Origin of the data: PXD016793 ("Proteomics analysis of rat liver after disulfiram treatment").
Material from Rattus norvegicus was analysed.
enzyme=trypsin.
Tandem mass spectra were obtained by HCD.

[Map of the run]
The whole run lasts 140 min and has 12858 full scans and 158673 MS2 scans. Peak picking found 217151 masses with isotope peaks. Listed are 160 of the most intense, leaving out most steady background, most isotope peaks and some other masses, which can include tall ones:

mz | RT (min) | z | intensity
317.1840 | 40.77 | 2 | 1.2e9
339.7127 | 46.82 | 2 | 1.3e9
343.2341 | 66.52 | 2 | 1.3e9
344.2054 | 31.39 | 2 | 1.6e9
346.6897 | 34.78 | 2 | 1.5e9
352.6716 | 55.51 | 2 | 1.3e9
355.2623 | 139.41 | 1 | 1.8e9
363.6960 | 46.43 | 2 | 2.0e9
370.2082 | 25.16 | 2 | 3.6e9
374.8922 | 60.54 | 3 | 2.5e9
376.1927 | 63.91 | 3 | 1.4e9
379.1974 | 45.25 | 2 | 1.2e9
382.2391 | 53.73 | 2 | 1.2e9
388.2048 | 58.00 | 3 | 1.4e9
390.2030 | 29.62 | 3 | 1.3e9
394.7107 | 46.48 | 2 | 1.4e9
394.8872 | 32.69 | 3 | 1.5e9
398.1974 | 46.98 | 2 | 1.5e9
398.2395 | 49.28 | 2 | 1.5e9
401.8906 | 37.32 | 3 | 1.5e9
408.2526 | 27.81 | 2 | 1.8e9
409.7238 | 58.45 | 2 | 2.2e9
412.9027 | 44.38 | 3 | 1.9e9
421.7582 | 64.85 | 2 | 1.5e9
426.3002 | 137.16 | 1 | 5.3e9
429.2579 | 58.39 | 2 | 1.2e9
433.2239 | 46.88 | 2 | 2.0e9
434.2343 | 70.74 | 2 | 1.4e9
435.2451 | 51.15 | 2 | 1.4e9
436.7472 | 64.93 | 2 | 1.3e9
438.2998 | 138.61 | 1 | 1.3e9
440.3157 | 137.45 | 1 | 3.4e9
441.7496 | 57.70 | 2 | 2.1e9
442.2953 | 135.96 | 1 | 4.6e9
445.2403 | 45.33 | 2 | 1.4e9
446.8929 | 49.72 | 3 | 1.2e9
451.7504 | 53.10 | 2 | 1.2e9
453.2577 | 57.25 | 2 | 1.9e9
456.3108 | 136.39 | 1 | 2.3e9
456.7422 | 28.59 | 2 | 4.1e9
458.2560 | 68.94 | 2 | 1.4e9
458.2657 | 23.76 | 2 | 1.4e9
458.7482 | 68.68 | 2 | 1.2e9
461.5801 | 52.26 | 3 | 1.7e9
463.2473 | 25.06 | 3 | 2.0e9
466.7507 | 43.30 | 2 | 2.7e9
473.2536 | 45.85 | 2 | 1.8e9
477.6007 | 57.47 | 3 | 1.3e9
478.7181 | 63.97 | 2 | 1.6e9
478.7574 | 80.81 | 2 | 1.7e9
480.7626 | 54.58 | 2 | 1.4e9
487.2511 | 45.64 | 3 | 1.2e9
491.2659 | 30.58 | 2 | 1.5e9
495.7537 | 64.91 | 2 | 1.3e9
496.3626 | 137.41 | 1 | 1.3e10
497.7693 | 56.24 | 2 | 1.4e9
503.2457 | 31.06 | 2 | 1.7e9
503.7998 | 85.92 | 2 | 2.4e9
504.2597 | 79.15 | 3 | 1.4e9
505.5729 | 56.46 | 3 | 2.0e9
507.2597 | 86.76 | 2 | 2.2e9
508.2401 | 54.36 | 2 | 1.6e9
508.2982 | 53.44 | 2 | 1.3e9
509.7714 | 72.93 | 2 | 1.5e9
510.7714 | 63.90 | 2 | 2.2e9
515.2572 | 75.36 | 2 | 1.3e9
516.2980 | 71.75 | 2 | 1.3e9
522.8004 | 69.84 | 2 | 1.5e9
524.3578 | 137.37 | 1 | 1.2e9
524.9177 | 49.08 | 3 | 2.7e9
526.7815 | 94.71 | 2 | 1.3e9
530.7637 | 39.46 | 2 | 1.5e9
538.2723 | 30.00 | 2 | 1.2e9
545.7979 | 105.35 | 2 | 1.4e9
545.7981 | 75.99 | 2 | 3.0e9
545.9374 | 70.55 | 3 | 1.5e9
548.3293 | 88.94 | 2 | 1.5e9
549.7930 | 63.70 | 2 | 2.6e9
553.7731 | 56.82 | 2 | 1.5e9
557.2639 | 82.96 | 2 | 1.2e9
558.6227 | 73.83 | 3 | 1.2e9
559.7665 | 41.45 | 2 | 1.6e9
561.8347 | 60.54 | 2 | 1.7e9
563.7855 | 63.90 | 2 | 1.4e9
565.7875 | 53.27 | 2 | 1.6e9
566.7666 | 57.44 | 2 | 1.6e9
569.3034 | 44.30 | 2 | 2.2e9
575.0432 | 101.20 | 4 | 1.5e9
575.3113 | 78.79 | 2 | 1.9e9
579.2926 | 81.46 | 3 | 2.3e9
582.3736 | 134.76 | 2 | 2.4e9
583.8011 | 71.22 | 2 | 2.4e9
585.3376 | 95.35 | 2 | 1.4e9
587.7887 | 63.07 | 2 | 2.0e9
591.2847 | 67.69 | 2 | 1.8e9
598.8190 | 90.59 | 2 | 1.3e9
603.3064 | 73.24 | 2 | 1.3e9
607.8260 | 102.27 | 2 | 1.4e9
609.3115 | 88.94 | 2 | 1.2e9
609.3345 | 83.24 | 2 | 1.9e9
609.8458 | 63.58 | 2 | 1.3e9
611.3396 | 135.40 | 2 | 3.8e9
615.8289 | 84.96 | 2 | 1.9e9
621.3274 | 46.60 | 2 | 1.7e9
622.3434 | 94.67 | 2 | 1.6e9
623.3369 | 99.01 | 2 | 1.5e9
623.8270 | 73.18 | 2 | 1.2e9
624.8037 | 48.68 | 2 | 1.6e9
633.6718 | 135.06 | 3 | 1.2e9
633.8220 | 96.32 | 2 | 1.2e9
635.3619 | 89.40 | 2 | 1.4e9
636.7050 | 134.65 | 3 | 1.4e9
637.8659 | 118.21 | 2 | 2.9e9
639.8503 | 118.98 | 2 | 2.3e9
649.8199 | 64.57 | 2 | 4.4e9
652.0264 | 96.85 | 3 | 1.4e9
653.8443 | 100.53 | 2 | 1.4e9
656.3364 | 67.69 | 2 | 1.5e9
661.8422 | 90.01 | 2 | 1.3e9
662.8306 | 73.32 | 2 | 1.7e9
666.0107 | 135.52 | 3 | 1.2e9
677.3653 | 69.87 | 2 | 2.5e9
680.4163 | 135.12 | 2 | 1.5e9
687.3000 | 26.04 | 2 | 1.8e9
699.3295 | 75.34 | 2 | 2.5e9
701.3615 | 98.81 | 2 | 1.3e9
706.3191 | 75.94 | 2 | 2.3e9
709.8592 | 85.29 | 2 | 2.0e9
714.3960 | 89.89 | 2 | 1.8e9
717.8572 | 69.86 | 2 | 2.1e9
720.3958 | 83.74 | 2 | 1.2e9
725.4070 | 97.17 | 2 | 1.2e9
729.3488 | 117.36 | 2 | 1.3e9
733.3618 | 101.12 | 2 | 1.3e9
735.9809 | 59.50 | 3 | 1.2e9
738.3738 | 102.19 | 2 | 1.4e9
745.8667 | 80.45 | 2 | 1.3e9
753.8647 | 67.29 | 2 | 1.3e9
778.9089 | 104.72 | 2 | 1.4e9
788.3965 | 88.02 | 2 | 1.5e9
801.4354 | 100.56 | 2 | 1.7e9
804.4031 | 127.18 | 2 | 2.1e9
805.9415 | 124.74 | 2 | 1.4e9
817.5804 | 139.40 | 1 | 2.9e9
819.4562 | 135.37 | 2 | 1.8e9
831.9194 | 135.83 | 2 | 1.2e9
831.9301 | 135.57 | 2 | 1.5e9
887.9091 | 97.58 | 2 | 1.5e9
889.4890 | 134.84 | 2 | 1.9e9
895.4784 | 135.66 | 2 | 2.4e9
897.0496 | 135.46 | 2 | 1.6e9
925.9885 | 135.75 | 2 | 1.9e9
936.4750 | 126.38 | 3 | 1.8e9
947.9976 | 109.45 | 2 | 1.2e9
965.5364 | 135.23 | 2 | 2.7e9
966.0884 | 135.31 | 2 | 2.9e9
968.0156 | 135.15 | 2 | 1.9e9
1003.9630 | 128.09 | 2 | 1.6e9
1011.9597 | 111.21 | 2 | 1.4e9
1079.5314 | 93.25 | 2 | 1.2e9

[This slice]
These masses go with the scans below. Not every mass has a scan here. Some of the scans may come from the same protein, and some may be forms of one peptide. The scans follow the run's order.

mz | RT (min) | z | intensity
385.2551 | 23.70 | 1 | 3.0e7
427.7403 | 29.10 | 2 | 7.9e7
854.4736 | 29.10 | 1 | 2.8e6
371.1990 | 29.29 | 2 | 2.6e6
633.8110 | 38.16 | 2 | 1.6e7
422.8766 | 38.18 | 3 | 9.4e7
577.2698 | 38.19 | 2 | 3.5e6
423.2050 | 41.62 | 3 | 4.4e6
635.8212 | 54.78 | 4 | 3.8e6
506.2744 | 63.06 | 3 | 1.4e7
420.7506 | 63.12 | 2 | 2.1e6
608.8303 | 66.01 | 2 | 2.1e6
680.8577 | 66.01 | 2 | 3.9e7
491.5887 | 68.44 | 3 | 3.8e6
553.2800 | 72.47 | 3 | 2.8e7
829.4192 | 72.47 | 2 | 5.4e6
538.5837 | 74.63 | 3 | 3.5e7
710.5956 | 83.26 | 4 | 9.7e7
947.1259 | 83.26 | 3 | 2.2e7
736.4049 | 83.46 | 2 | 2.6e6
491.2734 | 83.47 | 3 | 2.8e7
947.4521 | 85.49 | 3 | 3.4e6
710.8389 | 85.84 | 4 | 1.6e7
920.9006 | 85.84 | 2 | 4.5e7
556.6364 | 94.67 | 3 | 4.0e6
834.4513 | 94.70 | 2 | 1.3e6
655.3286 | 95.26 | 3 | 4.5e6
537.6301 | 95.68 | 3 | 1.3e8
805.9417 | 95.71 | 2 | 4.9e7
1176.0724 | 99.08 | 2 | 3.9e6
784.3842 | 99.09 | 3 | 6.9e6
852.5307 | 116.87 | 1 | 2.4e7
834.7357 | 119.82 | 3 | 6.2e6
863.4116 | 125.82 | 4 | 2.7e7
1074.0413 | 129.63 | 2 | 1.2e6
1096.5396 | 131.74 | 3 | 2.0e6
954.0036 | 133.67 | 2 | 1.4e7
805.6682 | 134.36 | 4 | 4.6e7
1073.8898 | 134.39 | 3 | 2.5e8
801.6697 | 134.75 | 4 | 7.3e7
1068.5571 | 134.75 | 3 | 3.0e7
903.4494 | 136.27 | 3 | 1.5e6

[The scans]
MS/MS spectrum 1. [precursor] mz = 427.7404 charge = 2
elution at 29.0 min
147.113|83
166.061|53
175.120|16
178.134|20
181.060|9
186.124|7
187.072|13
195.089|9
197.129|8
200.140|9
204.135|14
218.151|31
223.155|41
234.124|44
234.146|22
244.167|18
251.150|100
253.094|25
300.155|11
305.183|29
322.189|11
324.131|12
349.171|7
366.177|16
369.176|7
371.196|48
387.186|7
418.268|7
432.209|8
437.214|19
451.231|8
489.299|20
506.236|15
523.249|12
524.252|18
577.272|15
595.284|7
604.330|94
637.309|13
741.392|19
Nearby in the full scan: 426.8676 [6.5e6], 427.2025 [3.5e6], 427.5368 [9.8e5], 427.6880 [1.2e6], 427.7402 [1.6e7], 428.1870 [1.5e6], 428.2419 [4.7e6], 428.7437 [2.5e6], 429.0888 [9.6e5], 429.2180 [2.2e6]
Putative peptide: LHDALSAK (high)
Labelled peaks:
* 147.113 = y1
* 187.072 = internal DA
* 200.140 = y2-18
* 218.151 = y2
* 223.155 = a2
* 251.150 = b2
* 253.094 = internal HD
* 300.155 = internal DAL
* 305.183 = y3
* 324.131 = internal HDA
* 366.177 = b3
* 371.196 = y7(2+)
* 387.186 = internal DALS
* 418.268 = y4
* 437.214 = b4
* 489.299 = y5
* 604.330 = y6
* 741.392 = y7

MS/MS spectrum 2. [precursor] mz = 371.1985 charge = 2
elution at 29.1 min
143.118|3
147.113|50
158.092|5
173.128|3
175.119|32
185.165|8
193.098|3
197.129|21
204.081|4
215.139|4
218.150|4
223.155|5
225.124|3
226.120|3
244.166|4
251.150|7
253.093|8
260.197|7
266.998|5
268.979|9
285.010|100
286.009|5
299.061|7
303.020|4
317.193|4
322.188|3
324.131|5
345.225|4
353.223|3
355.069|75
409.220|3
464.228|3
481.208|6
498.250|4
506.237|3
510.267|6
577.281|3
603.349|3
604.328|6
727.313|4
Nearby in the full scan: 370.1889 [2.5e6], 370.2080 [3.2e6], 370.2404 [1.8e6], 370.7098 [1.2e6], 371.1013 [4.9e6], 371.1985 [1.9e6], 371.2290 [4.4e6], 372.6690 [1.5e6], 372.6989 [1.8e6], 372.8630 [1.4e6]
Against scan 1, this peptide measures about 113.08 Da lighter. Shared peaks include that scan's y1, y2 and y6. Moved by the same mass: scan 1's b3 to 253.093 (b2 here), b4 to 324.131 (b3 here).
Putative peptide: HDALSAK (fairly high)
Labelled peaks:
* 147.113 = y1
* 218.150 = y2
* 253.093 = b2
* 324.131 = b3
* 506.237 = b5-18
* 577.281 = b6-18
* 604.328 = y6

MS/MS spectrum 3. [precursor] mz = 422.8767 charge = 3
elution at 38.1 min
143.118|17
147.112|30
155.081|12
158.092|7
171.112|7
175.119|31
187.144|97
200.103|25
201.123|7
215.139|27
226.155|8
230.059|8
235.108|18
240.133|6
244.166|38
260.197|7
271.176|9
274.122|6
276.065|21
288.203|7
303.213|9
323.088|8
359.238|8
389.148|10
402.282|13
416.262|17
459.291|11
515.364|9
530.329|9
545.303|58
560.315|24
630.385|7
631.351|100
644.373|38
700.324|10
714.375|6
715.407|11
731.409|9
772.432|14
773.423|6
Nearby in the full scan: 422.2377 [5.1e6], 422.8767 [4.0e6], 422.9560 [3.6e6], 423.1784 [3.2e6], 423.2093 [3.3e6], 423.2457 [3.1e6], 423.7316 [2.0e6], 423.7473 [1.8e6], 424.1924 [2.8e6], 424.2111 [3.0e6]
Putative peptide: IC[Carbamidomethyl]DFSNASKPK (high)
Labelled peaks:
* 147.112 = y1
* 226.155 = y2-18
* 244.166 = y2
* 274.122 = b2
* 389.148 = b3
* 459.291 = y4
* 530.329 = y5
* 644.373 = y6
* 714.375 = y7-17
* 731.409 = y7

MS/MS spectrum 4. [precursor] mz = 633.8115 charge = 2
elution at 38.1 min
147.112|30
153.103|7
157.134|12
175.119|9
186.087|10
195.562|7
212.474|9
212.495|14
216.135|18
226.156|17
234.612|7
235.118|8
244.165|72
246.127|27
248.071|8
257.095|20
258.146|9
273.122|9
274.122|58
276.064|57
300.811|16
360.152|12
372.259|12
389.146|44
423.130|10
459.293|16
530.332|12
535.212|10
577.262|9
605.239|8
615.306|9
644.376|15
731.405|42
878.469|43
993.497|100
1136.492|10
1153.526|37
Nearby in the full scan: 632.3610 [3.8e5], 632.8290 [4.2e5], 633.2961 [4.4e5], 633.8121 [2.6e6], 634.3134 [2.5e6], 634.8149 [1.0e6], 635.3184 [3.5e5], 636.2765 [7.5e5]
Same neutral mass as scan 3, in a different charge state and at about the same time. The peaks in common include scan 3's b2, b3, y1, y2, y4, y5, y6 and y7.
Putative peptide: IC[Carbamidomethyl]DFSNASKPK (high)
Labelled peaks:
* 147.112 = y1
* 186.087 = internal NA
* 216.135 = internal SK
* 226.156 = y2-18
* 244.165 = y2
* 246.127 = a2
* 248.071 = internal C[Carbamidomethyl]D-28
* 274.122 = b2
* 276.064 = internal C[Carbamidomethyl]D
* 360.152 = internal SNAS
* 372.259 = y3
* 389.146 = b3
* 423.130 = internal C[Carbamidomethyl]DF
* 459.293 = y4
* 530.332 = y5
* 577.262 = y10(2+)
* 605.239 = b5-18
* 644.376 = y6
* 731.405 = y7
* 878.469 = y8
* 993.497 = y9
* 1136.492 = y10-17
* 1153.526 = y10

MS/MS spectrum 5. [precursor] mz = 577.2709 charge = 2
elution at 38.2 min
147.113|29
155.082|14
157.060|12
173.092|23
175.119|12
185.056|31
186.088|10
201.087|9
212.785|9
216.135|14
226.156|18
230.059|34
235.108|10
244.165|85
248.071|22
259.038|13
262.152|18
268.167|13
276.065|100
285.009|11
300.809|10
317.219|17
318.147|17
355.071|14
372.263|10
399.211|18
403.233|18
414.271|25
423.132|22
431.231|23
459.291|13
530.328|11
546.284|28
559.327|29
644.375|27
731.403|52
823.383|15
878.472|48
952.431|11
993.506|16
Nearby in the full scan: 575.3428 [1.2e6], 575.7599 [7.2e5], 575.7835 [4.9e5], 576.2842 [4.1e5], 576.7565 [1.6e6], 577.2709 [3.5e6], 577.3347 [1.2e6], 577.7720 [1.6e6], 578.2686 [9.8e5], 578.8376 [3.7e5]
Against scan 3, the neutral mass is about 113.08 Da lighter. The two peak together, so the shorter may have broken off the longer in the ion source. Shared peaks include that scan's y1, y2, y4, y5, y6 and y7. Shifted by that mass: scan 3's b3 to 276.065 (b2 here).
Putative peptide: C[Carbamidomethyl]DFSNASKPK (high)
Labelled peaks:
* 147.113 = y1
* 186.088 = internal NA
* 216.135 = internal SK
* 226.156 = y2-18
* 235.108 = internal FS
* 244.165 = y2
* 248.071 = a2
* 276.065 = b2
* 372.263 = y3
* 423.132 = b3
* 431.231 = y8-17(2+)
* 459.291 = y4
* 530.328 = y5
* 644.375 = y6
* 731.403 = y7
* 878.472 = y8
* 993.506 = y9

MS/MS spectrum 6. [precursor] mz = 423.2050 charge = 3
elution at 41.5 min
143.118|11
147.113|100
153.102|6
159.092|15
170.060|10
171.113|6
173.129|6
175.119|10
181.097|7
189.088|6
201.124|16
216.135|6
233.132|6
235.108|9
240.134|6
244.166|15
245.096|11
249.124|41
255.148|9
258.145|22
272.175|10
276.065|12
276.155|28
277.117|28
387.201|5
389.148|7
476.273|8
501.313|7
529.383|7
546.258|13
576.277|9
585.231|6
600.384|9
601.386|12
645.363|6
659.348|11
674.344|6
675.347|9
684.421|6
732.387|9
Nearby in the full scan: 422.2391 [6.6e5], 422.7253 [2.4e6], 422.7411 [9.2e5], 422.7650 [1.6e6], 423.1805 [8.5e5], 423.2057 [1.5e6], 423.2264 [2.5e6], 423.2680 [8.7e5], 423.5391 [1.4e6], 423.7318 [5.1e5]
Against scan 4, the neutral mass is about 0.98 Da heavier. Shared peaks include that scan's b3, y1 and y2. Shifted by that mass: that scan's y7 to 732.387.
Putative peptide: IC[Carbamidomethyl]DFSN[Deamidated]ASKPK (fairly high)
Labelled peaks:
* 147.113 = y1
* 244.166 = y2
* 389.148 = b3
* 732.387 = y7

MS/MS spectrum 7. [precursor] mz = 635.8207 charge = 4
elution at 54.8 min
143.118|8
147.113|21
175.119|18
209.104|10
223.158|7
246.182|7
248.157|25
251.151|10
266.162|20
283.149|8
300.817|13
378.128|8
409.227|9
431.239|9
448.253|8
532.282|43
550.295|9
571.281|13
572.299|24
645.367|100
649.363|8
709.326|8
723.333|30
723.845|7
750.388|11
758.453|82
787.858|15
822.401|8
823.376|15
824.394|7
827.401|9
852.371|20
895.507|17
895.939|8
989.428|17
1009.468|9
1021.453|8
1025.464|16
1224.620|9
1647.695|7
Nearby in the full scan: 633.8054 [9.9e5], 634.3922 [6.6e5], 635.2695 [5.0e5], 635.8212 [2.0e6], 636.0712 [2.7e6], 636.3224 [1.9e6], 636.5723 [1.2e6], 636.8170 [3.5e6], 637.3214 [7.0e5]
Putative peptide: HKENLQHTQAEEEAHLLTQQR (high)
Labelled peaks:
* 175.119 = y1
* 209.104 = internal AH
* 251.151 = internal HL
* 266.162 = b2
* 431.239 = y3
* 448.253 = y7(2+)
* 532.282 = y4
* 645.367 = y5
* 723.333 = b12(2+)
* 750.388 = b6
* 758.453 = y6
* 787.858 = b13(2+)
* 823.376 = b14(2+)
* 827.401 = y14(2+)
* 895.507 = y7
* 895.939 = y15(2+)
* 1224.620 = y10

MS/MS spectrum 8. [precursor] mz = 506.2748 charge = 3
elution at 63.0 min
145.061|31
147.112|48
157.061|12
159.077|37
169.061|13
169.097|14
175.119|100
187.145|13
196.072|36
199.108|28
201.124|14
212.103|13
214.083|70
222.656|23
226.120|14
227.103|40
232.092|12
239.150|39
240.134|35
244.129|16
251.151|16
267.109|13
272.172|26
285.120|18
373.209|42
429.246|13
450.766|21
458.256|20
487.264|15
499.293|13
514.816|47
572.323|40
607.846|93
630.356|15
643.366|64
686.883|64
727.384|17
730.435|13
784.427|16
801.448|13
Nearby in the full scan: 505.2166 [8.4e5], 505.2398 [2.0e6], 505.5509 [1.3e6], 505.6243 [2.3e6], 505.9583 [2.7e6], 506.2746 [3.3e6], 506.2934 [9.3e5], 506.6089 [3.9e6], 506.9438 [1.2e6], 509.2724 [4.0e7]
Putative peptide: GSSAADKVVEEIRR (high)
Labelled peaks:
* 145.061 = b2
* 159.077 = internal SA
* 175.119 = y1
* 214.083 = b3-18
* 222.656 = y3(2+)
* 232.092 = b3
* 244.129 = internal DK
* 285.120 = b4-18
* 429.246 = y11(3+)
* 450.766 = y7(2+)
* 458.256 = y12(3+)
* 487.264 = y13(3+)
* 514.816 = y8(2+)
* 572.323 = y9(2+)
* 607.846 = y10(2+)
* 643.366 = y11(2+)
* 686.883 = y12(2+)
* 784.427 = y6-17
* 801.448 = y6

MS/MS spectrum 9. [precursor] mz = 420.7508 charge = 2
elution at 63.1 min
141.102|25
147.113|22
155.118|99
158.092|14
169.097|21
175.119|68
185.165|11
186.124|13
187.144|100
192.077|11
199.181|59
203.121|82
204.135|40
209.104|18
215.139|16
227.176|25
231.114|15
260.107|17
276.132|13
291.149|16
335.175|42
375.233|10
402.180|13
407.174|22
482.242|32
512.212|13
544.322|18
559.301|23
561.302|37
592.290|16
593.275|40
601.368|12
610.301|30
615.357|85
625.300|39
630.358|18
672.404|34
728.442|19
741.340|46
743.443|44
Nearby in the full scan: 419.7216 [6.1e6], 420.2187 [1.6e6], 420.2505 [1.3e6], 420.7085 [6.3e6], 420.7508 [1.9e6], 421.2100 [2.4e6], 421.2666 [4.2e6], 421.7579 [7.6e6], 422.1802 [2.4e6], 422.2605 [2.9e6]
Putative peptide: PAAAELLR (fairly high); APAGILNGK (very low)
The evidence is split between these peptides.
Labelled peaks for the first candidate:
* 141.102 = a2
* 158.092 = y1-17
* 169.097 = b2
* 175.119 = y1
* 601.368 = y5
* 672.404 = y6
* 743.443 = y7

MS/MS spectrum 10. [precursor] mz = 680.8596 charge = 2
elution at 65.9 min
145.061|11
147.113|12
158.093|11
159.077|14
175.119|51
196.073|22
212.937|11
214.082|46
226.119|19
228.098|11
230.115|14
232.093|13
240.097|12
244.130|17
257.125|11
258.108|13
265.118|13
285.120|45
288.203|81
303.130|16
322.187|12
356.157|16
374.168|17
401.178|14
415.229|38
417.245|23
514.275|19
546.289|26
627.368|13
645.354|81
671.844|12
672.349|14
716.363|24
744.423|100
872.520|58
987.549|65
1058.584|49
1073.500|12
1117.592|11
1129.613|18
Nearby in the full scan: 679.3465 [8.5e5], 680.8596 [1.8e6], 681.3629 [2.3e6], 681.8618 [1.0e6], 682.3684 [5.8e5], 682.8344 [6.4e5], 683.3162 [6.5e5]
Against scan 8, the neutral mass is about 156.10 Da lighter. Shared peaks include scan 8's b2, b3 and y1. Shifted by that mass: scan 8's y6 to 645.354 (y5 here).
Putative peptide: GSSAADKVVEEIR (high)
Labelled peaks:
* 145.061 = b2
* 158.093 = y1-17
* 159.077 = internal SA
* 175.119 = y1
* 214.082 = b3-18
* 230.115 = internal SAA
* 232.093 = b3
* 244.130 = internal DK
* 258.108 = internal AAD
* 285.120 = b4-18
* 288.203 = y2
* 303.130 = b4
* 356.157 = b5-18
* 374.168 = b5
* 417.245 = y3
* 546.289 = y4
* 645.354 = y5
* 672.349 = precursor-17(2+)
* 716.363 = b8
* 744.423 = y6
* 872.520 = y7
* 987.549 = y8
* 1058.584 = y9
* 1073.500 = b11
* 1129.613 = y10

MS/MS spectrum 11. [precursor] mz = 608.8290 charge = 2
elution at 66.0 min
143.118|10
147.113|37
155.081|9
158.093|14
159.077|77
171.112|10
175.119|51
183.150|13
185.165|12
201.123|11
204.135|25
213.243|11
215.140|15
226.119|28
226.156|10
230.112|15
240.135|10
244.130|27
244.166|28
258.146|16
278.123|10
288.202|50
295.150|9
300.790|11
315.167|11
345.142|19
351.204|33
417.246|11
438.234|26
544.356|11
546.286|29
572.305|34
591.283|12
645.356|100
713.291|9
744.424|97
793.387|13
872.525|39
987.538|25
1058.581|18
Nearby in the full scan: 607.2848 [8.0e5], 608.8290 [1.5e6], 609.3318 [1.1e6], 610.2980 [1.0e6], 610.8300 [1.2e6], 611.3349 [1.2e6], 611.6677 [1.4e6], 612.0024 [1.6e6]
Compared with scan 10, the neutral mass is about 144.06 Da lighter. The two peak together, so the shorter may have broken off the longer in the ion source. The peaks in common include that scan's y2, y3, y4, y5, y6, y7, y8 and y9. Shifted by that mass: that scan's b5 to 230.112 (b3 here), b8 to 572.305 (b6 here).
Putative peptide: SAADKVVEEIR (high)
Labelled peaks:
* 158.093 = y1-17
* 159.077 = b2
* 175.119 = y1
* 230.112 = b3
* 244.130 = internal DK
* 288.202 = y2
* 315.167 = internal ADK
* 345.142 = b4
* 417.246 = y3
* 546.286 = y4
* 572.305 = b6
* 645.356 = y5
* 744.424 = y6
* 872.525 = y7
* 987.538 = y8
* 1058.581 = y9

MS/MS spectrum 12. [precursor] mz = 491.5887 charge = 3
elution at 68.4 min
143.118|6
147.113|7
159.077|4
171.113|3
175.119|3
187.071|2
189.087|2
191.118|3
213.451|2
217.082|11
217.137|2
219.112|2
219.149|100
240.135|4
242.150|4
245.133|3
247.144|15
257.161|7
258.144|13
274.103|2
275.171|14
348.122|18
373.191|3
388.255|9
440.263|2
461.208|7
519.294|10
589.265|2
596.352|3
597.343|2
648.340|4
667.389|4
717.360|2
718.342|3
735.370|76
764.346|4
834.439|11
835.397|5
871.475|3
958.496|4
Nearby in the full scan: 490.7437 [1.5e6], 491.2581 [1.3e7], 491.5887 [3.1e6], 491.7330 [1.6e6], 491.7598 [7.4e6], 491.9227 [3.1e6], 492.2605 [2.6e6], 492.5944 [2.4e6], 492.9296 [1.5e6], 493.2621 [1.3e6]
Putative peptide: VASADASGFAGVVGHK (fairly high)
Labelled peaks:
* 143.118 = a2
* 147.113 = y1
* 171.113 = b2
* 240.135 = b3-18
* 258.144 = b3
* 440.263 = y4
* 596.352 = y6
* 667.389 = y7
* 871.475 = y9

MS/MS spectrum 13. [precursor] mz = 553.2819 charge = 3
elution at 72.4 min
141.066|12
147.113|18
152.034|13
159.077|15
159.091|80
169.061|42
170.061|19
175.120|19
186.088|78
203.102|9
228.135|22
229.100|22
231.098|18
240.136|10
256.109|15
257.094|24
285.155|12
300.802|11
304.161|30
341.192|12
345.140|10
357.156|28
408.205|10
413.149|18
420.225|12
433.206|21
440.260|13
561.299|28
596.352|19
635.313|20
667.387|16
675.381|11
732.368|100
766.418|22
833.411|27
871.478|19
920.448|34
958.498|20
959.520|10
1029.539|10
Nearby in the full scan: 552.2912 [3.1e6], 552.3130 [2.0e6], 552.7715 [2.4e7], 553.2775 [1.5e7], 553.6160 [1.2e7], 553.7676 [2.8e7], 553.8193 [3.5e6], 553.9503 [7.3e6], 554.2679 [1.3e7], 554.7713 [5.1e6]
Against scan 12, the neutral mass is about 185.08 Da heavier. Shared peaks include scan 12's y1, y4, y6, y7 and y9.
Putative peptide: GQVASADASGFAGVVGHK (high)
Labelled peaks:
* 147.113 = y1
* 169.061 = b2-17
* 186.088 = b2
* 228.135 = internal AGV
* 285.155 = b3
* 341.192 = y3
* 345.140 = internal ASAD
* 440.260 = y4
* 596.352 = y6
* 667.387 = y7
* 871.478 = y9
* 958.498 = y10
* 1029.539 = y11

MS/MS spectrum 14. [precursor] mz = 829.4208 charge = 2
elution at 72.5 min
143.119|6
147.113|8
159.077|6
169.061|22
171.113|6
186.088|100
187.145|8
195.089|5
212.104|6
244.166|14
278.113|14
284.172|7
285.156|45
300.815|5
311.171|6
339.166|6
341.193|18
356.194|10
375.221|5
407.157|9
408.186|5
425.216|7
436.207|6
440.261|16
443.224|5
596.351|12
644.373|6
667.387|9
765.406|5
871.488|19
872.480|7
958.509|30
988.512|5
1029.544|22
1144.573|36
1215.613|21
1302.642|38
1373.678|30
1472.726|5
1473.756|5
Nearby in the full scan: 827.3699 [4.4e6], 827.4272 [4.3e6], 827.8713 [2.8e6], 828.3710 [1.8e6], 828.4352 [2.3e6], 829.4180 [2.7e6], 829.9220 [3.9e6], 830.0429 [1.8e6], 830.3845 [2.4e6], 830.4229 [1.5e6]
Same neutral mass as scan 13, in a different charge state and at about the same time. The peaks in common include that scan's y1, y3, y4, y6, y7, y9, y10 and y11.
Putative peptide: GQVASADASGFAGVVGHK (high)
Labelled peaks:
* 143.119 = internal VA-28
* 147.113 = y1
* 159.077 = internal AS
* 169.061 = b2-17
* 171.113 = internal VA
* 186.088 = b2
* 195.089 = internal GH
* 284.172 = y2
* 285.156 = b3
* 339.166 = b4-17
* 341.193 = y3
* 356.194 = b4
* 425.216 = b5-18
* 440.261 = y4
* 443.224 = b5
* 596.351 = y6
* 667.387 = y7
* 871.488 = y9
* 958.509 = y10
* 1029.544 = y11
* 1144.573 = y12
* 1215.613 = y13
* 1302.642 = y14
* 1373.678 = y15

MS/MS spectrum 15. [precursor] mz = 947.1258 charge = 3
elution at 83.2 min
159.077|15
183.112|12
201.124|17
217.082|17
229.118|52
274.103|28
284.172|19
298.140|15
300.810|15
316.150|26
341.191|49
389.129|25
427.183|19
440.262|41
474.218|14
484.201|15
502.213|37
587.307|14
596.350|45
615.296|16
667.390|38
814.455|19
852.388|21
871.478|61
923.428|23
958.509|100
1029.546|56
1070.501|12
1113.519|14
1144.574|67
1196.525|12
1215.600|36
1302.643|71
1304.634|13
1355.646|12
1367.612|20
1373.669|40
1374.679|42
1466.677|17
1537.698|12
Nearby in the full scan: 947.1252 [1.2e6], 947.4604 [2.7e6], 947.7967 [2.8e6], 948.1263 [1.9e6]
Compared with scan 14, this peptide measures about 1181.53 Da heavier. Shared peaks include that scan's y7, y9, y10, y11, y12, y13, y14 and y15. Moved by the same mass: that scan's b2 to 1367.612 (b13 here), b3 to 1466.677 (b14 here).
Putative peptide: IDSEGISQNHTGQVASADASGFAGVVGHK (high)
Labelled peaks:
* 159.077 = internal TG
* 201.124 = a2
* 217.082 = internal SE
* 229.118 = b2
* 274.103 = internal SEG
* 284.172 = y2
* 298.140 = b3-18
* 316.150 = b3
* 341.191 = y3
* 389.129 = internal DSEG
* 427.183 = b4-18
* 440.262 = y4
* 474.218 = a5
* 484.201 = b5-18
* 502.213 = b5
* 587.307 = a6
* 596.350 = y6
* 615.296 = b6
* 667.390 = y7
* 814.455 = y8
* 871.478 = y9
* 958.509 = y10
* 1029.546 = y11
* 1144.574 = y12
* 1215.600 = y13
* 1302.643 = y14
* 1367.612 = b13
* 1373.669 = y15
* 1374.679 = y15 M+1
* 1466.677 = b14

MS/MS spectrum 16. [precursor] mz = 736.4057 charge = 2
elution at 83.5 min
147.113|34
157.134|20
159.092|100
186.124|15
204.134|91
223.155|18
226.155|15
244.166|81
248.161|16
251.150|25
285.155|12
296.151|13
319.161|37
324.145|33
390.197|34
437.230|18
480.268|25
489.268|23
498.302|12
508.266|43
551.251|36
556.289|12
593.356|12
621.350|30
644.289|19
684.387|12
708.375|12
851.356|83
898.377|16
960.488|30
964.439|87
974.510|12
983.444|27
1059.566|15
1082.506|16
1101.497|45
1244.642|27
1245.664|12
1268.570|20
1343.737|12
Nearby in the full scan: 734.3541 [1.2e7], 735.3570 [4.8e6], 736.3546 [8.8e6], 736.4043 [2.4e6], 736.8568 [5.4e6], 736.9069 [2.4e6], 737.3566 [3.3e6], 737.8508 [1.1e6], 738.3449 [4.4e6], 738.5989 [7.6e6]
Putative peptide: KVNAVFEWHITK (high)
Labelled peaks:
* 147.113 = y1
* 159.092 = W immonium
* 248.161 = y2
* 285.155 = internal VNA
* 437.230 = internal WHI
* 498.302 = y4
* 556.289 = b9(2+)
* 684.387 = y5
* 960.488 = y7
* 974.510 = b8
* 1059.566 = y8
* 1244.642 = y10
Another precursor seems to contribute: ALWHLSC[Carbamidomethyl]DVADGK (2+, m/z 736.35): y2 204.134, y3 319.161, y4 390.197, y5 489.268, b4 508.266, b5 621.350, y8 851.356, y9 964.439, b8 983.444, b9 1082.506, y10 1101.497, b11 1268.570

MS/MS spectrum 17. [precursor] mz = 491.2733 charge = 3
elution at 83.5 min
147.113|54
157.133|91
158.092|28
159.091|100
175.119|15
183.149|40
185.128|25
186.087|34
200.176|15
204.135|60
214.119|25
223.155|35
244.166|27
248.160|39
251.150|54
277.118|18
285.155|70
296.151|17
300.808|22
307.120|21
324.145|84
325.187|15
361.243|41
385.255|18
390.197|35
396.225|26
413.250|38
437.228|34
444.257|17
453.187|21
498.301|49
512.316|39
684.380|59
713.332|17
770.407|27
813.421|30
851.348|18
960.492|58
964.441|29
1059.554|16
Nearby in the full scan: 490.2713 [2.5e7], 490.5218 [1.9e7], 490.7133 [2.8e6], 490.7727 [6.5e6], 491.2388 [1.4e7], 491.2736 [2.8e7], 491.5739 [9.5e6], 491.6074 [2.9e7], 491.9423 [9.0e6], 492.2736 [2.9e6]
Same neutral mass as scan 16, in a different charge state and at about the same time. The peaks in common include that scan's y1, y2, y4, y5, y7 and y8.
Putative peptide: KVNAVFEWHITK (high)
Labelled peaks:
* 147.113 = y1
* 158.092 = internal NA-28
* 159.091 = W immonium
* 186.087 = internal NA
* 200.176 = a2
* 214.119 = internal VN
* 223.155 = internal HI-28
* 248.160 = y2
* 251.150 = internal HI
* 277.118 = internal FE
* 285.155 = internal VNA
* 296.151 = internal WH-28
* 324.145 = internal WH
* 325.187 = b3-17
* 361.243 = y3
* 385.255 = a4
* 396.225 = b4-17
* 413.250 = b4
* 437.228 = internal WHI
* 453.187 = internal EWH
* 498.301 = y4
* 512.316 = b5
* 684.380 = y5
* 770.407 = b7-18
* 813.421 = y6
* 960.492 = y7
* 1059.554 = y8

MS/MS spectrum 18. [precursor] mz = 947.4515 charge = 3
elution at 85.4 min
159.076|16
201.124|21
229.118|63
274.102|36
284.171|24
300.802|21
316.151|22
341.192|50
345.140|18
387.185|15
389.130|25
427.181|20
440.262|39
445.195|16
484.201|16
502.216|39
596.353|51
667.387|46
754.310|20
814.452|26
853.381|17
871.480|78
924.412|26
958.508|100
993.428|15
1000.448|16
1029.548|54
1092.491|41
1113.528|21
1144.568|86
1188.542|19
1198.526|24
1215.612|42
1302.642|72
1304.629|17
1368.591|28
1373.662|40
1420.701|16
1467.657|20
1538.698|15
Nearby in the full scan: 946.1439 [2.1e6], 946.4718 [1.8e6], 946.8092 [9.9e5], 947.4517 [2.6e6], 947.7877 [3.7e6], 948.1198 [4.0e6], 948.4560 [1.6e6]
Relative to scan 15, this peptide measures about 0.98 Da heavier. Shared peaks include scan 15's y8, y9, y10, y11, y12, y13, y14 and y15. Moved by the same mass: that scan's b13 to 1368.591, b14 to 1467.657.
Putative peptide: IDSEGISQN[Deamidated]HTGQVASADASGFAGVVGHK (low); IDSEGISQ[Deamidated]NHTGQVASADASGFAGVVGHK (very low); IDSEGISQNHTGQ[Deamidated]VASADASGFAGVVGHK (very low)
The fragments leave the site open.
Labelled peaks for the first candidate:
* 159.076 = internal TG
* 201.124 = a2
* 229.118 = b2
* 274.102 = internal SEG
* 284.171 = y2
* 316.151 = b3
* 341.192 = y3
* 345.140 = internal ASAD
* 387.185 = internal SEGI
* 389.130 = internal DSEG
* 427.181 = b4-18
* 440.262 = y4
* 445.195 = b4
* 484.201 = b5-18
* 502.216 = b5
* 596.353 = y6
* 667.387 = y7
* 814.452 = y8
* 871.480 = y9
* 958.508 = y10
* 1029.548 = y11
* 1113.528 = y23(2+)
* 1144.568 = y12
* 1215.612 = y13
* 1302.642 = y14
* 1368.591 = b13
* 1373.662 = y15
* 1467.657 = b14
* 1538.698 = b15

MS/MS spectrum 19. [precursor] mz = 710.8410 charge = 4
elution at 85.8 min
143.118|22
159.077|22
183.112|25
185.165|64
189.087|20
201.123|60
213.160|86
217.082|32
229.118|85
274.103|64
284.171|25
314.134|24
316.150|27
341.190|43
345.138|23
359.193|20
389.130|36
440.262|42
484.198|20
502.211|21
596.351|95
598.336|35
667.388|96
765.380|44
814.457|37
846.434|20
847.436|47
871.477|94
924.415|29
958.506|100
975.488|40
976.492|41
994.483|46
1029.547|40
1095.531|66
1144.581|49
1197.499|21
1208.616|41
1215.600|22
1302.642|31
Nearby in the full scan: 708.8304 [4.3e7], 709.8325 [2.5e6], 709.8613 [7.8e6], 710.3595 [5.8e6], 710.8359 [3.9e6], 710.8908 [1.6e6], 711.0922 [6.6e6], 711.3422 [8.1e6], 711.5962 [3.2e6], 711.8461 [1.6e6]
Compared with scan 15, this peptide measures about 0.98 Da heavier. Shared peaks include scan 15's y7, y8, y9, y10, y11, y12, y13 and y14.
Putative peptide: IDSEGISQN[Deamidated]HTGQVASADASGFAGVVGHK (low); IDSEGISQNHTGQ[Deamidated]VASADASGFAGVVGHK (very low); IDSEGISQ[Deamidated]NHTGQVASADASGFAGVVGHK (very low)
The fragments leave the site open.
Labelled peaks for the first candidate:
* 159.077 = internal TG
* 189.087 = internal SE-28
* 201.123 = a2
* 217.082 = internal SE
* 229.118 = b2
* 274.103 = internal SEG
* 284.171 = y2
* 316.150 = b3
* 341.190 = y3
* 345.138 = internal ASAD
* 389.130 = internal DSEG
* 440.262 = y4
* 484.198 = b5-18
* 502.211 = b5
* 596.351 = y6
* 667.388 = y7
* 814.457 = y8
* 871.477 = y9
* 958.506 = y10
* 1029.547 = y11
* 1144.581 = y12
* 1215.600 = y13
* 1302.642 = y14

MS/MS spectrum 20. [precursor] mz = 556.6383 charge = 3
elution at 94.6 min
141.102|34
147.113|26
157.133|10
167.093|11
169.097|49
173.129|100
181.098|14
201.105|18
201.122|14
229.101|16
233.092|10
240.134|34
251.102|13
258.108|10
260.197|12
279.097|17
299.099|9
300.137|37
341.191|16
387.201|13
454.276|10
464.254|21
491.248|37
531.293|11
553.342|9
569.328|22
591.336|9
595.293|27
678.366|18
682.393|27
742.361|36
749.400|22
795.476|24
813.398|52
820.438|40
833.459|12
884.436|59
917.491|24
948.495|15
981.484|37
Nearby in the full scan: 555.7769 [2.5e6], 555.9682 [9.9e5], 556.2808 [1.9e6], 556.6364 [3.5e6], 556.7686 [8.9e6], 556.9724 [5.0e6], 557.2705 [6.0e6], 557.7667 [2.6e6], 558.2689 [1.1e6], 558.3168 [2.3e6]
Putative peptide: SIQESTGGIIEVLH[Carbamidomethyl]K (fairly high)
Labelled peaks:
* 147.113 = y1
* 173.129 = a2
* 201.122 = b2
* 341.191 = y2
* 454.276 = y3
* 553.342 = y4
* 682.393 = y5
* 795.476 = y6

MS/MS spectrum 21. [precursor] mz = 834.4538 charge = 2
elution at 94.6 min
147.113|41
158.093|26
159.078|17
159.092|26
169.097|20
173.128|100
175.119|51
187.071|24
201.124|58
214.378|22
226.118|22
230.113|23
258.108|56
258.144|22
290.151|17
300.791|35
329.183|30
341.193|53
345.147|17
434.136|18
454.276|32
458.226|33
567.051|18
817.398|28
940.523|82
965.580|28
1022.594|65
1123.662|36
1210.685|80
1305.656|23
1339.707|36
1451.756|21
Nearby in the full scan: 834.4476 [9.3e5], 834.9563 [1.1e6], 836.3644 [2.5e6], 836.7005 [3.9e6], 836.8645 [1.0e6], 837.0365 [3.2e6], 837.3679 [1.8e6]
The same neutral mass as scan 20, at another charge and at about the same time. The peaks in common include that scan's b2, y1, y2 and y3.
Putative peptide: SIQESTGGIIEVLH[Carbamidomethyl]K (fairly high)
Labelled peaks:
* 147.113 = y1
* 159.078 = internal TG
* 173.128 = a2
* 201.124 = b2
* 230.113 = internal QE-28
* 258.108 = internal QE
* 329.183 = b3
* 341.193 = y2
* 454.276 = y3
* 458.226 = b4
* 965.580 = y8
* 1022.594 = y9
* 1123.662 = y10
* 1210.685 = y11
* 1339.707 = y12

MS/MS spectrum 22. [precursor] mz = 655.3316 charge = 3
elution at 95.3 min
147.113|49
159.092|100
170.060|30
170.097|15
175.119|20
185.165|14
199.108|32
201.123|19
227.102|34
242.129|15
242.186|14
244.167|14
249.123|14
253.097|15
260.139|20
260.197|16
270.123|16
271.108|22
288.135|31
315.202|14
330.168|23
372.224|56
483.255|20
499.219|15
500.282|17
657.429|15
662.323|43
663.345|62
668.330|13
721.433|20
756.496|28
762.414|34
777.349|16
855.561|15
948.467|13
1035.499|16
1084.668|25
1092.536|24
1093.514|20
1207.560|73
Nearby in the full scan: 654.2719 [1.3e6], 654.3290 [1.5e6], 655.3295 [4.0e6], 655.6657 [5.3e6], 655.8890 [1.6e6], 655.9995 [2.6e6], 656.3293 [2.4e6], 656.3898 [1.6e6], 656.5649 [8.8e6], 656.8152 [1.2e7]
Putative peptide: WTIDLKN[Deamidated]GSGEVYQGPAK (fairly high)
Labelled peaks:
* 147.113 = y1
* 159.092 = W immonium
* 201.123 = y2-17
* 242.129 = y5-17(2+)
* 242.186 = internal LK
* 260.139 = a2
* 270.123 = b2-18
* 288.135 = b2
* 315.202 = y3
* 330.168 = internal TID
* 372.224 = y4
* 483.255 = y5-17
* 500.282 = y5
* 663.345 = y6
* 668.330 = y13(2+)
* 762.414 = y7
* 1092.536 = y11
* 1207.560 = y12

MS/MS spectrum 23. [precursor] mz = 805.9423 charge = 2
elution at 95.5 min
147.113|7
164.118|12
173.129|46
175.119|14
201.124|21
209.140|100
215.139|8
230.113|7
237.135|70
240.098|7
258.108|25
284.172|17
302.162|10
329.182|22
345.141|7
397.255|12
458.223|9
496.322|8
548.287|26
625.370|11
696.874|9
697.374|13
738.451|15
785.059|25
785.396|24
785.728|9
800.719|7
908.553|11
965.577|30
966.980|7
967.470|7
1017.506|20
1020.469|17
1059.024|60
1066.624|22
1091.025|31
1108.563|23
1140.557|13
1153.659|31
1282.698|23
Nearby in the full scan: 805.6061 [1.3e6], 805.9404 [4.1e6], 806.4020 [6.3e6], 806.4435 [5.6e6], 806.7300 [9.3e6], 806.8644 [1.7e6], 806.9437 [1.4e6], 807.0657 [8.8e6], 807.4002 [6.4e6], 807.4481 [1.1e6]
Relative to scan 21, this peptide measures about 57.02 Da lighter. Recurring here: scan 21's b2, b3, b4 and y1. Moved by the same mass: scan 21's y2 to 284.172, y3 to 397.255, y8 to 908.553, y9 to 965.577, y10 to 1066.624.
Putative peptide: SIQESTGGIIEVLHK (high)
Labelled peaks:
* 147.113 = y1
* 173.129 = a2
* 201.124 = b2
* 284.172 = y2
* 329.182 = b3
* 345.141 = internal QES
* 397.255 = y3
* 458.223 = b4
* 496.322 = y4
* 625.370 = y5
* 696.874 = y13-18(2+)
* 697.374 = y13-17(2+)
* 738.451 = y6
* 908.553 = y8
* 965.577 = y9
* 1066.624 = y10
* 1153.659 = y11
* 1282.698 = y12

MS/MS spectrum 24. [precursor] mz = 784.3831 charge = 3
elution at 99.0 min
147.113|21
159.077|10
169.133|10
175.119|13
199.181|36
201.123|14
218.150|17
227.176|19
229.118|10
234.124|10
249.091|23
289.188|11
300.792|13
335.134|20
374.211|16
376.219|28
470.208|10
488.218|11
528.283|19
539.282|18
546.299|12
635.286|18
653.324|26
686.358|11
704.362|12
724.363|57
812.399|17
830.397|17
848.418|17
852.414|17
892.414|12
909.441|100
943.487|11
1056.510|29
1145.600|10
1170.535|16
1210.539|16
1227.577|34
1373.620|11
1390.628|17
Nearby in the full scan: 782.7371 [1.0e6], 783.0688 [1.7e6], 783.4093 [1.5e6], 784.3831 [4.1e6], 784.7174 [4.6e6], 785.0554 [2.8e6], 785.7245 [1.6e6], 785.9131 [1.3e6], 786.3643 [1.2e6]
Putative peptide: IIM[Oxidation]TASASGIYGNFGQANYSAAK (high)
Labelled peaks:
* 147.113 = y1
* 159.077 = internal AS
* 199.181 = a2
* 201.123 = y2-17
* 218.150 = y2
* 227.176 = b2
* 249.091 = internal M[Oxidation]T
* 289.188 = y3
* 335.134 = internal YGN
* 374.211 = b3
* 376.219 = y4
* 528.283 = b5-18
* 539.282 = y5
* 546.299 = b5
* 653.324 = y6
* 686.358 = b7-18
* 704.362 = b7
* 724.363 = y7
* 830.397 = b9-18
* 848.418 = b9
* 852.414 = y8
* 892.414 = y9-17
* 909.441 = y9
* 943.487 = b10-18
* 1056.510 = y10
* 1210.539 = y12-17
* 1227.577 = y12
* 1373.620 = y13-17
* 1390.628 = y13

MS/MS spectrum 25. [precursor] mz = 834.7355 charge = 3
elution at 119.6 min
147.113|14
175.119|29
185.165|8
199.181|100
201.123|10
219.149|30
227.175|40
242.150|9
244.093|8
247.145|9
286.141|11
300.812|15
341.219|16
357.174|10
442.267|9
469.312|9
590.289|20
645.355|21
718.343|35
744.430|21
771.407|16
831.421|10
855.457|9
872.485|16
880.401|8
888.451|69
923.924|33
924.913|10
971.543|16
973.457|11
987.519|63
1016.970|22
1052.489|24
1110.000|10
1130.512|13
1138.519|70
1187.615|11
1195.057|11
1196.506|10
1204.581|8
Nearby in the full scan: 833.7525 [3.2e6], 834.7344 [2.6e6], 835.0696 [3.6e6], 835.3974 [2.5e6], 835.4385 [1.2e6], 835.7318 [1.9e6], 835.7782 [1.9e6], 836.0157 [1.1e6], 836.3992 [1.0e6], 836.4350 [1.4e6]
Putative peptide: LLGDASVSFTENC[Carbamidomethyl]VVGIQANTER + a sodium ion in place of a proton (+21.982 Da) (site open) (fairly high)
Labelled peaks:
* 175.119 = y1
* 199.181 = a2
* 227.175 = b2
* 242.150 = internal IQ
* 244.093 = internal GDA
* 286.141 = internal LGD
* 357.174 = internal LGDA
* 590.289 = y5
* 718.343 = y6
* 831.421 = y7
* 880.401 = y15(2+)
* 888.451 = y8
* 923.924 = y16(2+)
* 973.457 = y17(2+)
* 987.519 = y9
* 1016.970 = y18(2+)
* 1052.489 = y19(2+)
* 1110.000 = y20(2+)
* 1138.519 = y21(2+)
* 1195.057 = y22(2+)

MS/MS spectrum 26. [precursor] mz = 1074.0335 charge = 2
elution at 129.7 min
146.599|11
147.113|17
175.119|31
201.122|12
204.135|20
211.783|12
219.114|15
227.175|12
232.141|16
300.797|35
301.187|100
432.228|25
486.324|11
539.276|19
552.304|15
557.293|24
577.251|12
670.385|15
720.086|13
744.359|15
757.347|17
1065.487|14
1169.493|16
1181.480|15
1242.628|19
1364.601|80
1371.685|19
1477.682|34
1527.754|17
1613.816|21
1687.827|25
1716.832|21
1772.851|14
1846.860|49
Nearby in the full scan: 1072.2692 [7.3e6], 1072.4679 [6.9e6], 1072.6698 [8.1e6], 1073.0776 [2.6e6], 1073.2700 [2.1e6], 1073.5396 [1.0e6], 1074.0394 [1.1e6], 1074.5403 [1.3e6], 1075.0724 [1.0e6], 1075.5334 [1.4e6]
Putative peptide: SGLGELILPENEPGSSIMPGK and a sodium ion in place of a proton (+21.982 Da), position not fixed by the fragments (low)
Labelled peaks:
* 147.113 = y1
* 201.122 = internal SI
* 204.135 = y2
* 227.175 = internal LI
* 301.187 = y3
* 432.228 = y4
* 539.276 = b6-18
* 557.293 = b6
* 670.385 = b7
* 1364.601 = y13
* 1371.685 = b13
* 1477.682 = y14
* 1846.860 = b18

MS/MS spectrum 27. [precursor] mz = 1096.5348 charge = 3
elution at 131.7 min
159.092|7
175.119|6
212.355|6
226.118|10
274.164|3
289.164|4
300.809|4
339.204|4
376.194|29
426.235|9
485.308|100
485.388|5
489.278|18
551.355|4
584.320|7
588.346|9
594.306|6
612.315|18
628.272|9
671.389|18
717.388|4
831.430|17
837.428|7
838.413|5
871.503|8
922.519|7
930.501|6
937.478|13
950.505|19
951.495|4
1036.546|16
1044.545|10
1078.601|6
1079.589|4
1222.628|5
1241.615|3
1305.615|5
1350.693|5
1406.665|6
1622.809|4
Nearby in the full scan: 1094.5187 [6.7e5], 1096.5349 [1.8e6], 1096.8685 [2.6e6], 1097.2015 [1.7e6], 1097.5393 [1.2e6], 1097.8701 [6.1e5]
Putative peptide: LN[Deamidated]DHFPLVVWQTGSGTQTNM[Oxidation]NVNEVISNR (fairly high)
Labelled peaks:
* 159.092 = W immonium
* 175.119 = y1
* 289.164 = y2
* 376.194 = y3
* 489.278 = y4
* 588.346 = y5
* 628.272 = b5
* 717.388 = y6
* 831.430 = y7
* 838.413 = b7
* 930.501 = y8
* 937.478 = b8
* 1036.546 = b9
* 1044.545 = y9
* 1222.628 = b10
* 1305.615 = y11
* 1350.693 = b11
* 1406.665 = y12

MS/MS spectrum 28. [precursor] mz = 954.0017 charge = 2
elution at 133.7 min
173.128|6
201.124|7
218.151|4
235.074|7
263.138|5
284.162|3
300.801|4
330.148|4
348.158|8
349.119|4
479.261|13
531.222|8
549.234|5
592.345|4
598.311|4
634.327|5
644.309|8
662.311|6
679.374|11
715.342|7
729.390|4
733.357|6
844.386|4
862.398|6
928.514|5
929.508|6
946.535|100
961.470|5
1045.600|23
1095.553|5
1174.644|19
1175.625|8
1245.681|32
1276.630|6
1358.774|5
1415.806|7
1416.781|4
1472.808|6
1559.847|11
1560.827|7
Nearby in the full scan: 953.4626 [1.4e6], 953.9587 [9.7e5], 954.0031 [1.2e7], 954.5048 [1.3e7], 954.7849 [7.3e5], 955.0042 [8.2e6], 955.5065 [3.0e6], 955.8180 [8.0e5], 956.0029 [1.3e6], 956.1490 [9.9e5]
Putative peptide: SLM[Oxidation]SGGLAEVPGLSINFAK (high)
Labelled peaks:
* 173.128 = a2
* 201.124 = b2
* 218.151 = y2
* 235.074 = internal M[Oxidation]S
* 284.162 = b3-64
* 330.148 = b3-18
* 348.158 = b3
* 349.119 = internal M[Oxidation]SGG
* 479.261 = y4
* 531.222 = b6-18
* 549.234 = b6
* 592.345 = y5
* 634.327 = a7
* 644.309 = b7-18
* 662.311 = b7
* 679.374 = y6
* 715.342 = b8-18
* 733.357 = b8
* 844.386 = b9-18
* 862.398 = b9
* 928.514 = y9-18
* 929.508 = y9-17
* 946.535 = y9
* 961.470 = b10
* 1045.600 = y10
* 1174.644 = y11
* 1245.681 = y12
* 1358.774 = y13
* 1415.806 = y14
* 1472.808 = y15
* 1559.847 = y16

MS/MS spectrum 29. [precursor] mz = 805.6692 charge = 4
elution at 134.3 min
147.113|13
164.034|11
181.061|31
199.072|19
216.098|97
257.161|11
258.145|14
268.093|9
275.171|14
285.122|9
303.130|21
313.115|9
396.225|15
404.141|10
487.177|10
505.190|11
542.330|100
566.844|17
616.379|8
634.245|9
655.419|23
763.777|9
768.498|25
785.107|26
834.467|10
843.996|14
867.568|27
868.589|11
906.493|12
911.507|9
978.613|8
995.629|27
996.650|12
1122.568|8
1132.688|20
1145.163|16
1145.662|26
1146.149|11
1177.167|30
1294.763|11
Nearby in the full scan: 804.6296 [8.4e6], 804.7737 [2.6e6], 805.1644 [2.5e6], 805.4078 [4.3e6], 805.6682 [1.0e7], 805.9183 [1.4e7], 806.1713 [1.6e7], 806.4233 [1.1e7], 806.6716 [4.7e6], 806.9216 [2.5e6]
Putative peptide: SQSSNDTFPTAM[Oxidation]HIAAALEVHQVLLPGLQK (fairly high)
Labelled peaks:
* 147.113 = y1
* 199.072 = b2-17
* 216.098 = b2
* 257.161 = y2-18
* 258.145 = y2-17
* 275.171 = y2
* 285.122 = b3-18
* 303.130 = b3
* 396.225 = internal PGLQ
* 404.141 = internal SSND
* 487.177 = b5-17
* 542.330 = y5
* 566.844 = y10(2+)
* 616.379 = y11(2+)
* 655.419 = y6
* 768.498 = y7
* 785.107 = y22(3+)
* 843.996 = y16(2+)
* 867.568 = y8
* 978.613 = y9-17
* 995.629 = y9
* 1132.688 = y10
* 1145.163 = y22-64(2+)
* 1145.662 = y22-64(2+) M+1
* 1177.167 = y22(2+)

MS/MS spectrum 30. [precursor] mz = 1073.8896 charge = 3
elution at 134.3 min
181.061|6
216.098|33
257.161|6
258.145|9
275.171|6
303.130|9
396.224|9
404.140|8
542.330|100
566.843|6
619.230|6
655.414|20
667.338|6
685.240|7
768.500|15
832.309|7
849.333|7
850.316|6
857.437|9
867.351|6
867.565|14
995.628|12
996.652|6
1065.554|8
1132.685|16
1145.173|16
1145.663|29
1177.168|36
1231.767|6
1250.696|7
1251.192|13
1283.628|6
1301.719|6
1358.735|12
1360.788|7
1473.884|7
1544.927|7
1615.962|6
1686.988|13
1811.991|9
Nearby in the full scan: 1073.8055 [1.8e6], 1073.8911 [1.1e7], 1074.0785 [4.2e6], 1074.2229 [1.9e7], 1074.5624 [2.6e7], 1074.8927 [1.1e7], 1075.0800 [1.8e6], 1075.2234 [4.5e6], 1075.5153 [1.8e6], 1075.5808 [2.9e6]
The same neutral mass as scan 29, in a different charge state and at about the same time. Recurring here: that scan's y5, y6, y7, y8, y9, y10, y10(2+) and y22(2+).
Putative peptide: SQSSNDTFPTAM[Oxidation]HIAAALEVHQVLLPGLQK (high)
Labelled peaks:
* 216.098 = b2
* 257.161 = y2-18
* 258.145 = y2-17
* 275.171 = y2
* 303.130 = b3
* 396.224 = internal PGLQ
* 404.140 = internal SSND
* 542.330 = y5
* 566.843 = y10(2+)
* 619.230 = b6
* 655.414 = y6
* 768.500 = y7
* 849.333 = b8-18
* 850.316 = b8-17
* 867.351 = b8
* 867.565 = y8
* 995.628 = y9
* 1132.685 = y10
* 1177.168 = y22(2+)
* 1231.767 = y11
* 1250.696 = y23(2+)
* 1251.192 = y23(2+) M+1
* 1358.735 = y25(2+)
* 1360.788 = y12
* 1473.884 = y13
* 1544.927 = y14
* 1615.962 = y15
* 1686.988 = y16

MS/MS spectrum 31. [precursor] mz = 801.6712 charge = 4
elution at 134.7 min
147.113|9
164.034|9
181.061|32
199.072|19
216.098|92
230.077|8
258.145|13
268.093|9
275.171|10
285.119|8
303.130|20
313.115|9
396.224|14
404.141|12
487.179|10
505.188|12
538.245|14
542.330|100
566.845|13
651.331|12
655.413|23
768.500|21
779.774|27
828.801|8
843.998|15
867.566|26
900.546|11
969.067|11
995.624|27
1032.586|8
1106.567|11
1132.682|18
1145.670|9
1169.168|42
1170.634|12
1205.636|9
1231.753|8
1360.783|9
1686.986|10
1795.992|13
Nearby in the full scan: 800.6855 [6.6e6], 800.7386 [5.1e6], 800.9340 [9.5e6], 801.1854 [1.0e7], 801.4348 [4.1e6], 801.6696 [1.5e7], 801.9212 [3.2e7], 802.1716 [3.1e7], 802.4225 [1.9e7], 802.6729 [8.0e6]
Compared with scan 30, the neutral mass is about 15.99 Da lighter. Recurring here: that scan's y7, y8, y9, y10, y10(2+), y11, y12 and y16. Shifted by that mass, divided by the ion's charge: scan 30's y22(2+) to 1169.168.
Putative peptide: SQSSNDTFPTAMHIAAALEVHQVLLPGLQK (high)
Labelled peaks:
* 147.113 = y1
* 199.072 = b2-17
* 216.098 = b2
* 230.077 = internal ND
* 258.145 = y2-17
* 275.171 = y2
* 285.119 = b3-18
* 303.130 = b3
* 396.224 = internal PGLQ
* 404.141 = internal SSND
* 487.179 = b5-17
* 538.245 = internal PTAMH
* 542.330 = y5
* 566.845 = y10(2+)
* 651.331 = internal PTAMHI
* 655.413 = y6
* 768.500 = y7
* 779.774 = y22(3+)
* 828.801 = y23(3+)
* 843.998 = y16(2+)
* 867.566 = y8
* 900.546 = y17(2+)
* 969.067 = y18(2+)
* 995.624 = y9
* 1132.682 = y10
* 1169.168 = y22(2+)
* 1231.753 = y11
* 1360.783 = y12
* 1686.986 = y16

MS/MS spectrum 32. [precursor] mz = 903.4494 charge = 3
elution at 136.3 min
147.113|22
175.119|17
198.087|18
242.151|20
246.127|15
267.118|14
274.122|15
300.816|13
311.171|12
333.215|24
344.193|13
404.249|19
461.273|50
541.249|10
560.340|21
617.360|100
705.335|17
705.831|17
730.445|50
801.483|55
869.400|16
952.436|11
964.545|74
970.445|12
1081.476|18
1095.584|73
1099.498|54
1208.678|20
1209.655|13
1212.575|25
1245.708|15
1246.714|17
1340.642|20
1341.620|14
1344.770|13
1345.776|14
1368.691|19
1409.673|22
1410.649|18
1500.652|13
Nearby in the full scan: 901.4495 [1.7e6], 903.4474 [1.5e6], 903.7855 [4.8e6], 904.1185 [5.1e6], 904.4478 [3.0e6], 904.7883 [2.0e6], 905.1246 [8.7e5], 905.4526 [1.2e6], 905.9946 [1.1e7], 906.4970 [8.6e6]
Putative peptide: LPSFSSSYTELQC[Carbamidomethyl]IMYALGVGASVK (high)
Labelled peaks:
* 147.113 = y1
* 242.151 = internal LQ
* 246.127 = internal C[Carbamidomethyl]I-28
* 274.122 = internal C[Carbamidomethyl]I
* 333.215 = y3
* 404.249 = y4
* 461.273 = y5
* 560.340 = y6
* 617.360 = y7
* 730.445 = y8
* 801.483 = y9
* 869.400 = b8
* 952.436 = b9-18
* 964.545 = y10
* 970.445 = b9
* 1081.476 = b10-18
* 1095.584 = y11
* 1099.498 = b10
* 1208.678 = y12
* 1212.575 = b11
* 1340.642 = b12
* 1368.691 = y13
* 1500.652 = b13

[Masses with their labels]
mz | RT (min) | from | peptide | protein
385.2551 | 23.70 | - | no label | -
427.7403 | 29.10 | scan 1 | LHDALSAK | Fh
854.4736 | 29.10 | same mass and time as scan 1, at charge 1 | LHDALSAK | Fh
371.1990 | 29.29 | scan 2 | HDALSAK | Fh
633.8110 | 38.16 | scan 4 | IC[Carbamidomethyl]DFSNASKPK | Hsd17b4
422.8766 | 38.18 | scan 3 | IC[Carbamidomethyl]DFSNASKPK | Hsd17b4
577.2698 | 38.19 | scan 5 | C[Carbamidomethyl]DFSNASKPK | Hsd17b4
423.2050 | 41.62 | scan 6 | IC[Carbamidomethyl]DFSN[Deamidated]ASKPK | Hsd17b4
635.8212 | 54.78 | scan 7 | HKENLQHTQAEEEAHLLTQQR | Taok3
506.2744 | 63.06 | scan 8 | GSSAADKVVEEIRR | Hsd17b4
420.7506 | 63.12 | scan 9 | PAAAELLR | Taok3
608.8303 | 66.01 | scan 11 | SAADKVVEEIR | Hsd17b4
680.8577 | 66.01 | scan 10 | GSSAADKVVEEIR | Hsd17b4
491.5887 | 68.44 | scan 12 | VASADASGFAGVVGHK | Hsd17b4
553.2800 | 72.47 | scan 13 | GQVASADASGFAGVVGHK | Hsd17b4
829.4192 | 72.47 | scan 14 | GQVASADASGFAGVVGHK | Hsd17b4
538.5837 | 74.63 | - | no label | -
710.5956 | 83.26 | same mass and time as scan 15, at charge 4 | IDSEGISQNHTGQVASADASGFAGVVGHK | Hsd17b4
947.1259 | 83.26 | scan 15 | IDSEGISQNHTGQVASADASGFAGVVGHK | Hsd17b4
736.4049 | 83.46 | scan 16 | KVNAVFEWHITK | Hsd17b4
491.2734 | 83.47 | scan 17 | KVNAVFEWHITK | Hsd17b4
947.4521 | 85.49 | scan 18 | IDSEGISQN[Deamidated]HTGQVASADASGFAGVVGHK (site uncertain) | Hsd17b4
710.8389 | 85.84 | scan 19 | IDSEGISQN[Deamidated]HTGQVASADASGFAGVVGHK (site uncertain) | Hsd17b4
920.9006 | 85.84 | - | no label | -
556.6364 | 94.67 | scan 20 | SIQESTGGIIEVLH[Carbamidomethyl]K | Hsd17b4
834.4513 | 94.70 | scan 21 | SIQESTGGIIEVLH[Carbamidomethyl]K | Hsd17b4
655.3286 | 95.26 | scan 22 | WTIDLKN[Deamidated]GSGEVYQGPAK | Hsd17b4
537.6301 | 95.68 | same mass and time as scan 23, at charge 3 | SIQESTGGIIEVLHK | Hsd17b4
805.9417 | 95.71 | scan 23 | SIQESTGGIIEVLHK | Hsd17b4
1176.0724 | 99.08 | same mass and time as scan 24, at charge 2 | IIM[Oxidation]TASASGIYGNFGQANYSAAK | Hsd17b4
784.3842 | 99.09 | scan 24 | IIM[Oxidation]TASASGIYGNFGQANYSAAK | Hsd17b4
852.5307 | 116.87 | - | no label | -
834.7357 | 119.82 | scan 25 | LLGDASVSFTENC[Carbamidomethyl]VVGIQANTER plus a sodium ion in place of a proton (+21.982 Da), site not determined | Fh
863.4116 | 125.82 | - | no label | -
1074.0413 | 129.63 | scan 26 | SGLGELILPENEPGSSIMPGK with a sodium ion in place of a proton (+21.982 Da) (unlocalised) (only a guess) | Fh, if the peptide is right
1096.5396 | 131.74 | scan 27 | LN[Deamidated]DHFPLVVWQTGSGTQTNM[Oxidation]NVNEVISNR | Fh
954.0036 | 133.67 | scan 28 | SLM[Oxidation]SGGLAEVPGLSINFAK | Hsd17b4
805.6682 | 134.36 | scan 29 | SQSSNDTFPTAM[Oxidation]HIAAALEVHQVLLPGLQK | Fh
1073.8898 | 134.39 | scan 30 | SQSSNDTFPTAM[Oxidation]HIAAALEVHQVLLPGLQK | Fh
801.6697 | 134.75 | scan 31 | SQSSNDTFPTAMHIAAALEVHQVLLPGLQK | Fh
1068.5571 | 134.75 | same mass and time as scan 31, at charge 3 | SQSSNDTFPTAMHIAAALEVHQVLLPGLQK | Fh
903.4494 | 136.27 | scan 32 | LPSFSSSYTELQC[Carbamidomethyl]IMYALGVGASVK | Hsd17b4

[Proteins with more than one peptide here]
- Scans 1, 2, 25, 27, 29, 30 and 31: 5 peptides of Fumarate hydratase, mitochondrial (Fh, P14408). These scans cover residues 129-157, 181-218 and 419-441 of its 507 residues. Scan 26 may belong here too.
- Scans 3, 4, 5, 6, 8, 10, 11, 12, 13, 14, 15, 16, 17, 18, 19, 20, 21, 22, 23, 24, 28 and 32: 14 peptides of Peroxisomal multifunctional enzyme type 2 (Hsd17b4, P97852). These scans cover residues 51-64, 146-168, 276-355, 384-402, 644-655 and 663-680 of its 735 residues.
- Scans 7 and 9: 2 peptides of Serine/threonine-protein kinase TAO3 (Taok3, Q53UA7). These scans cover residues 266-273 and 585-605 of its 898 residues.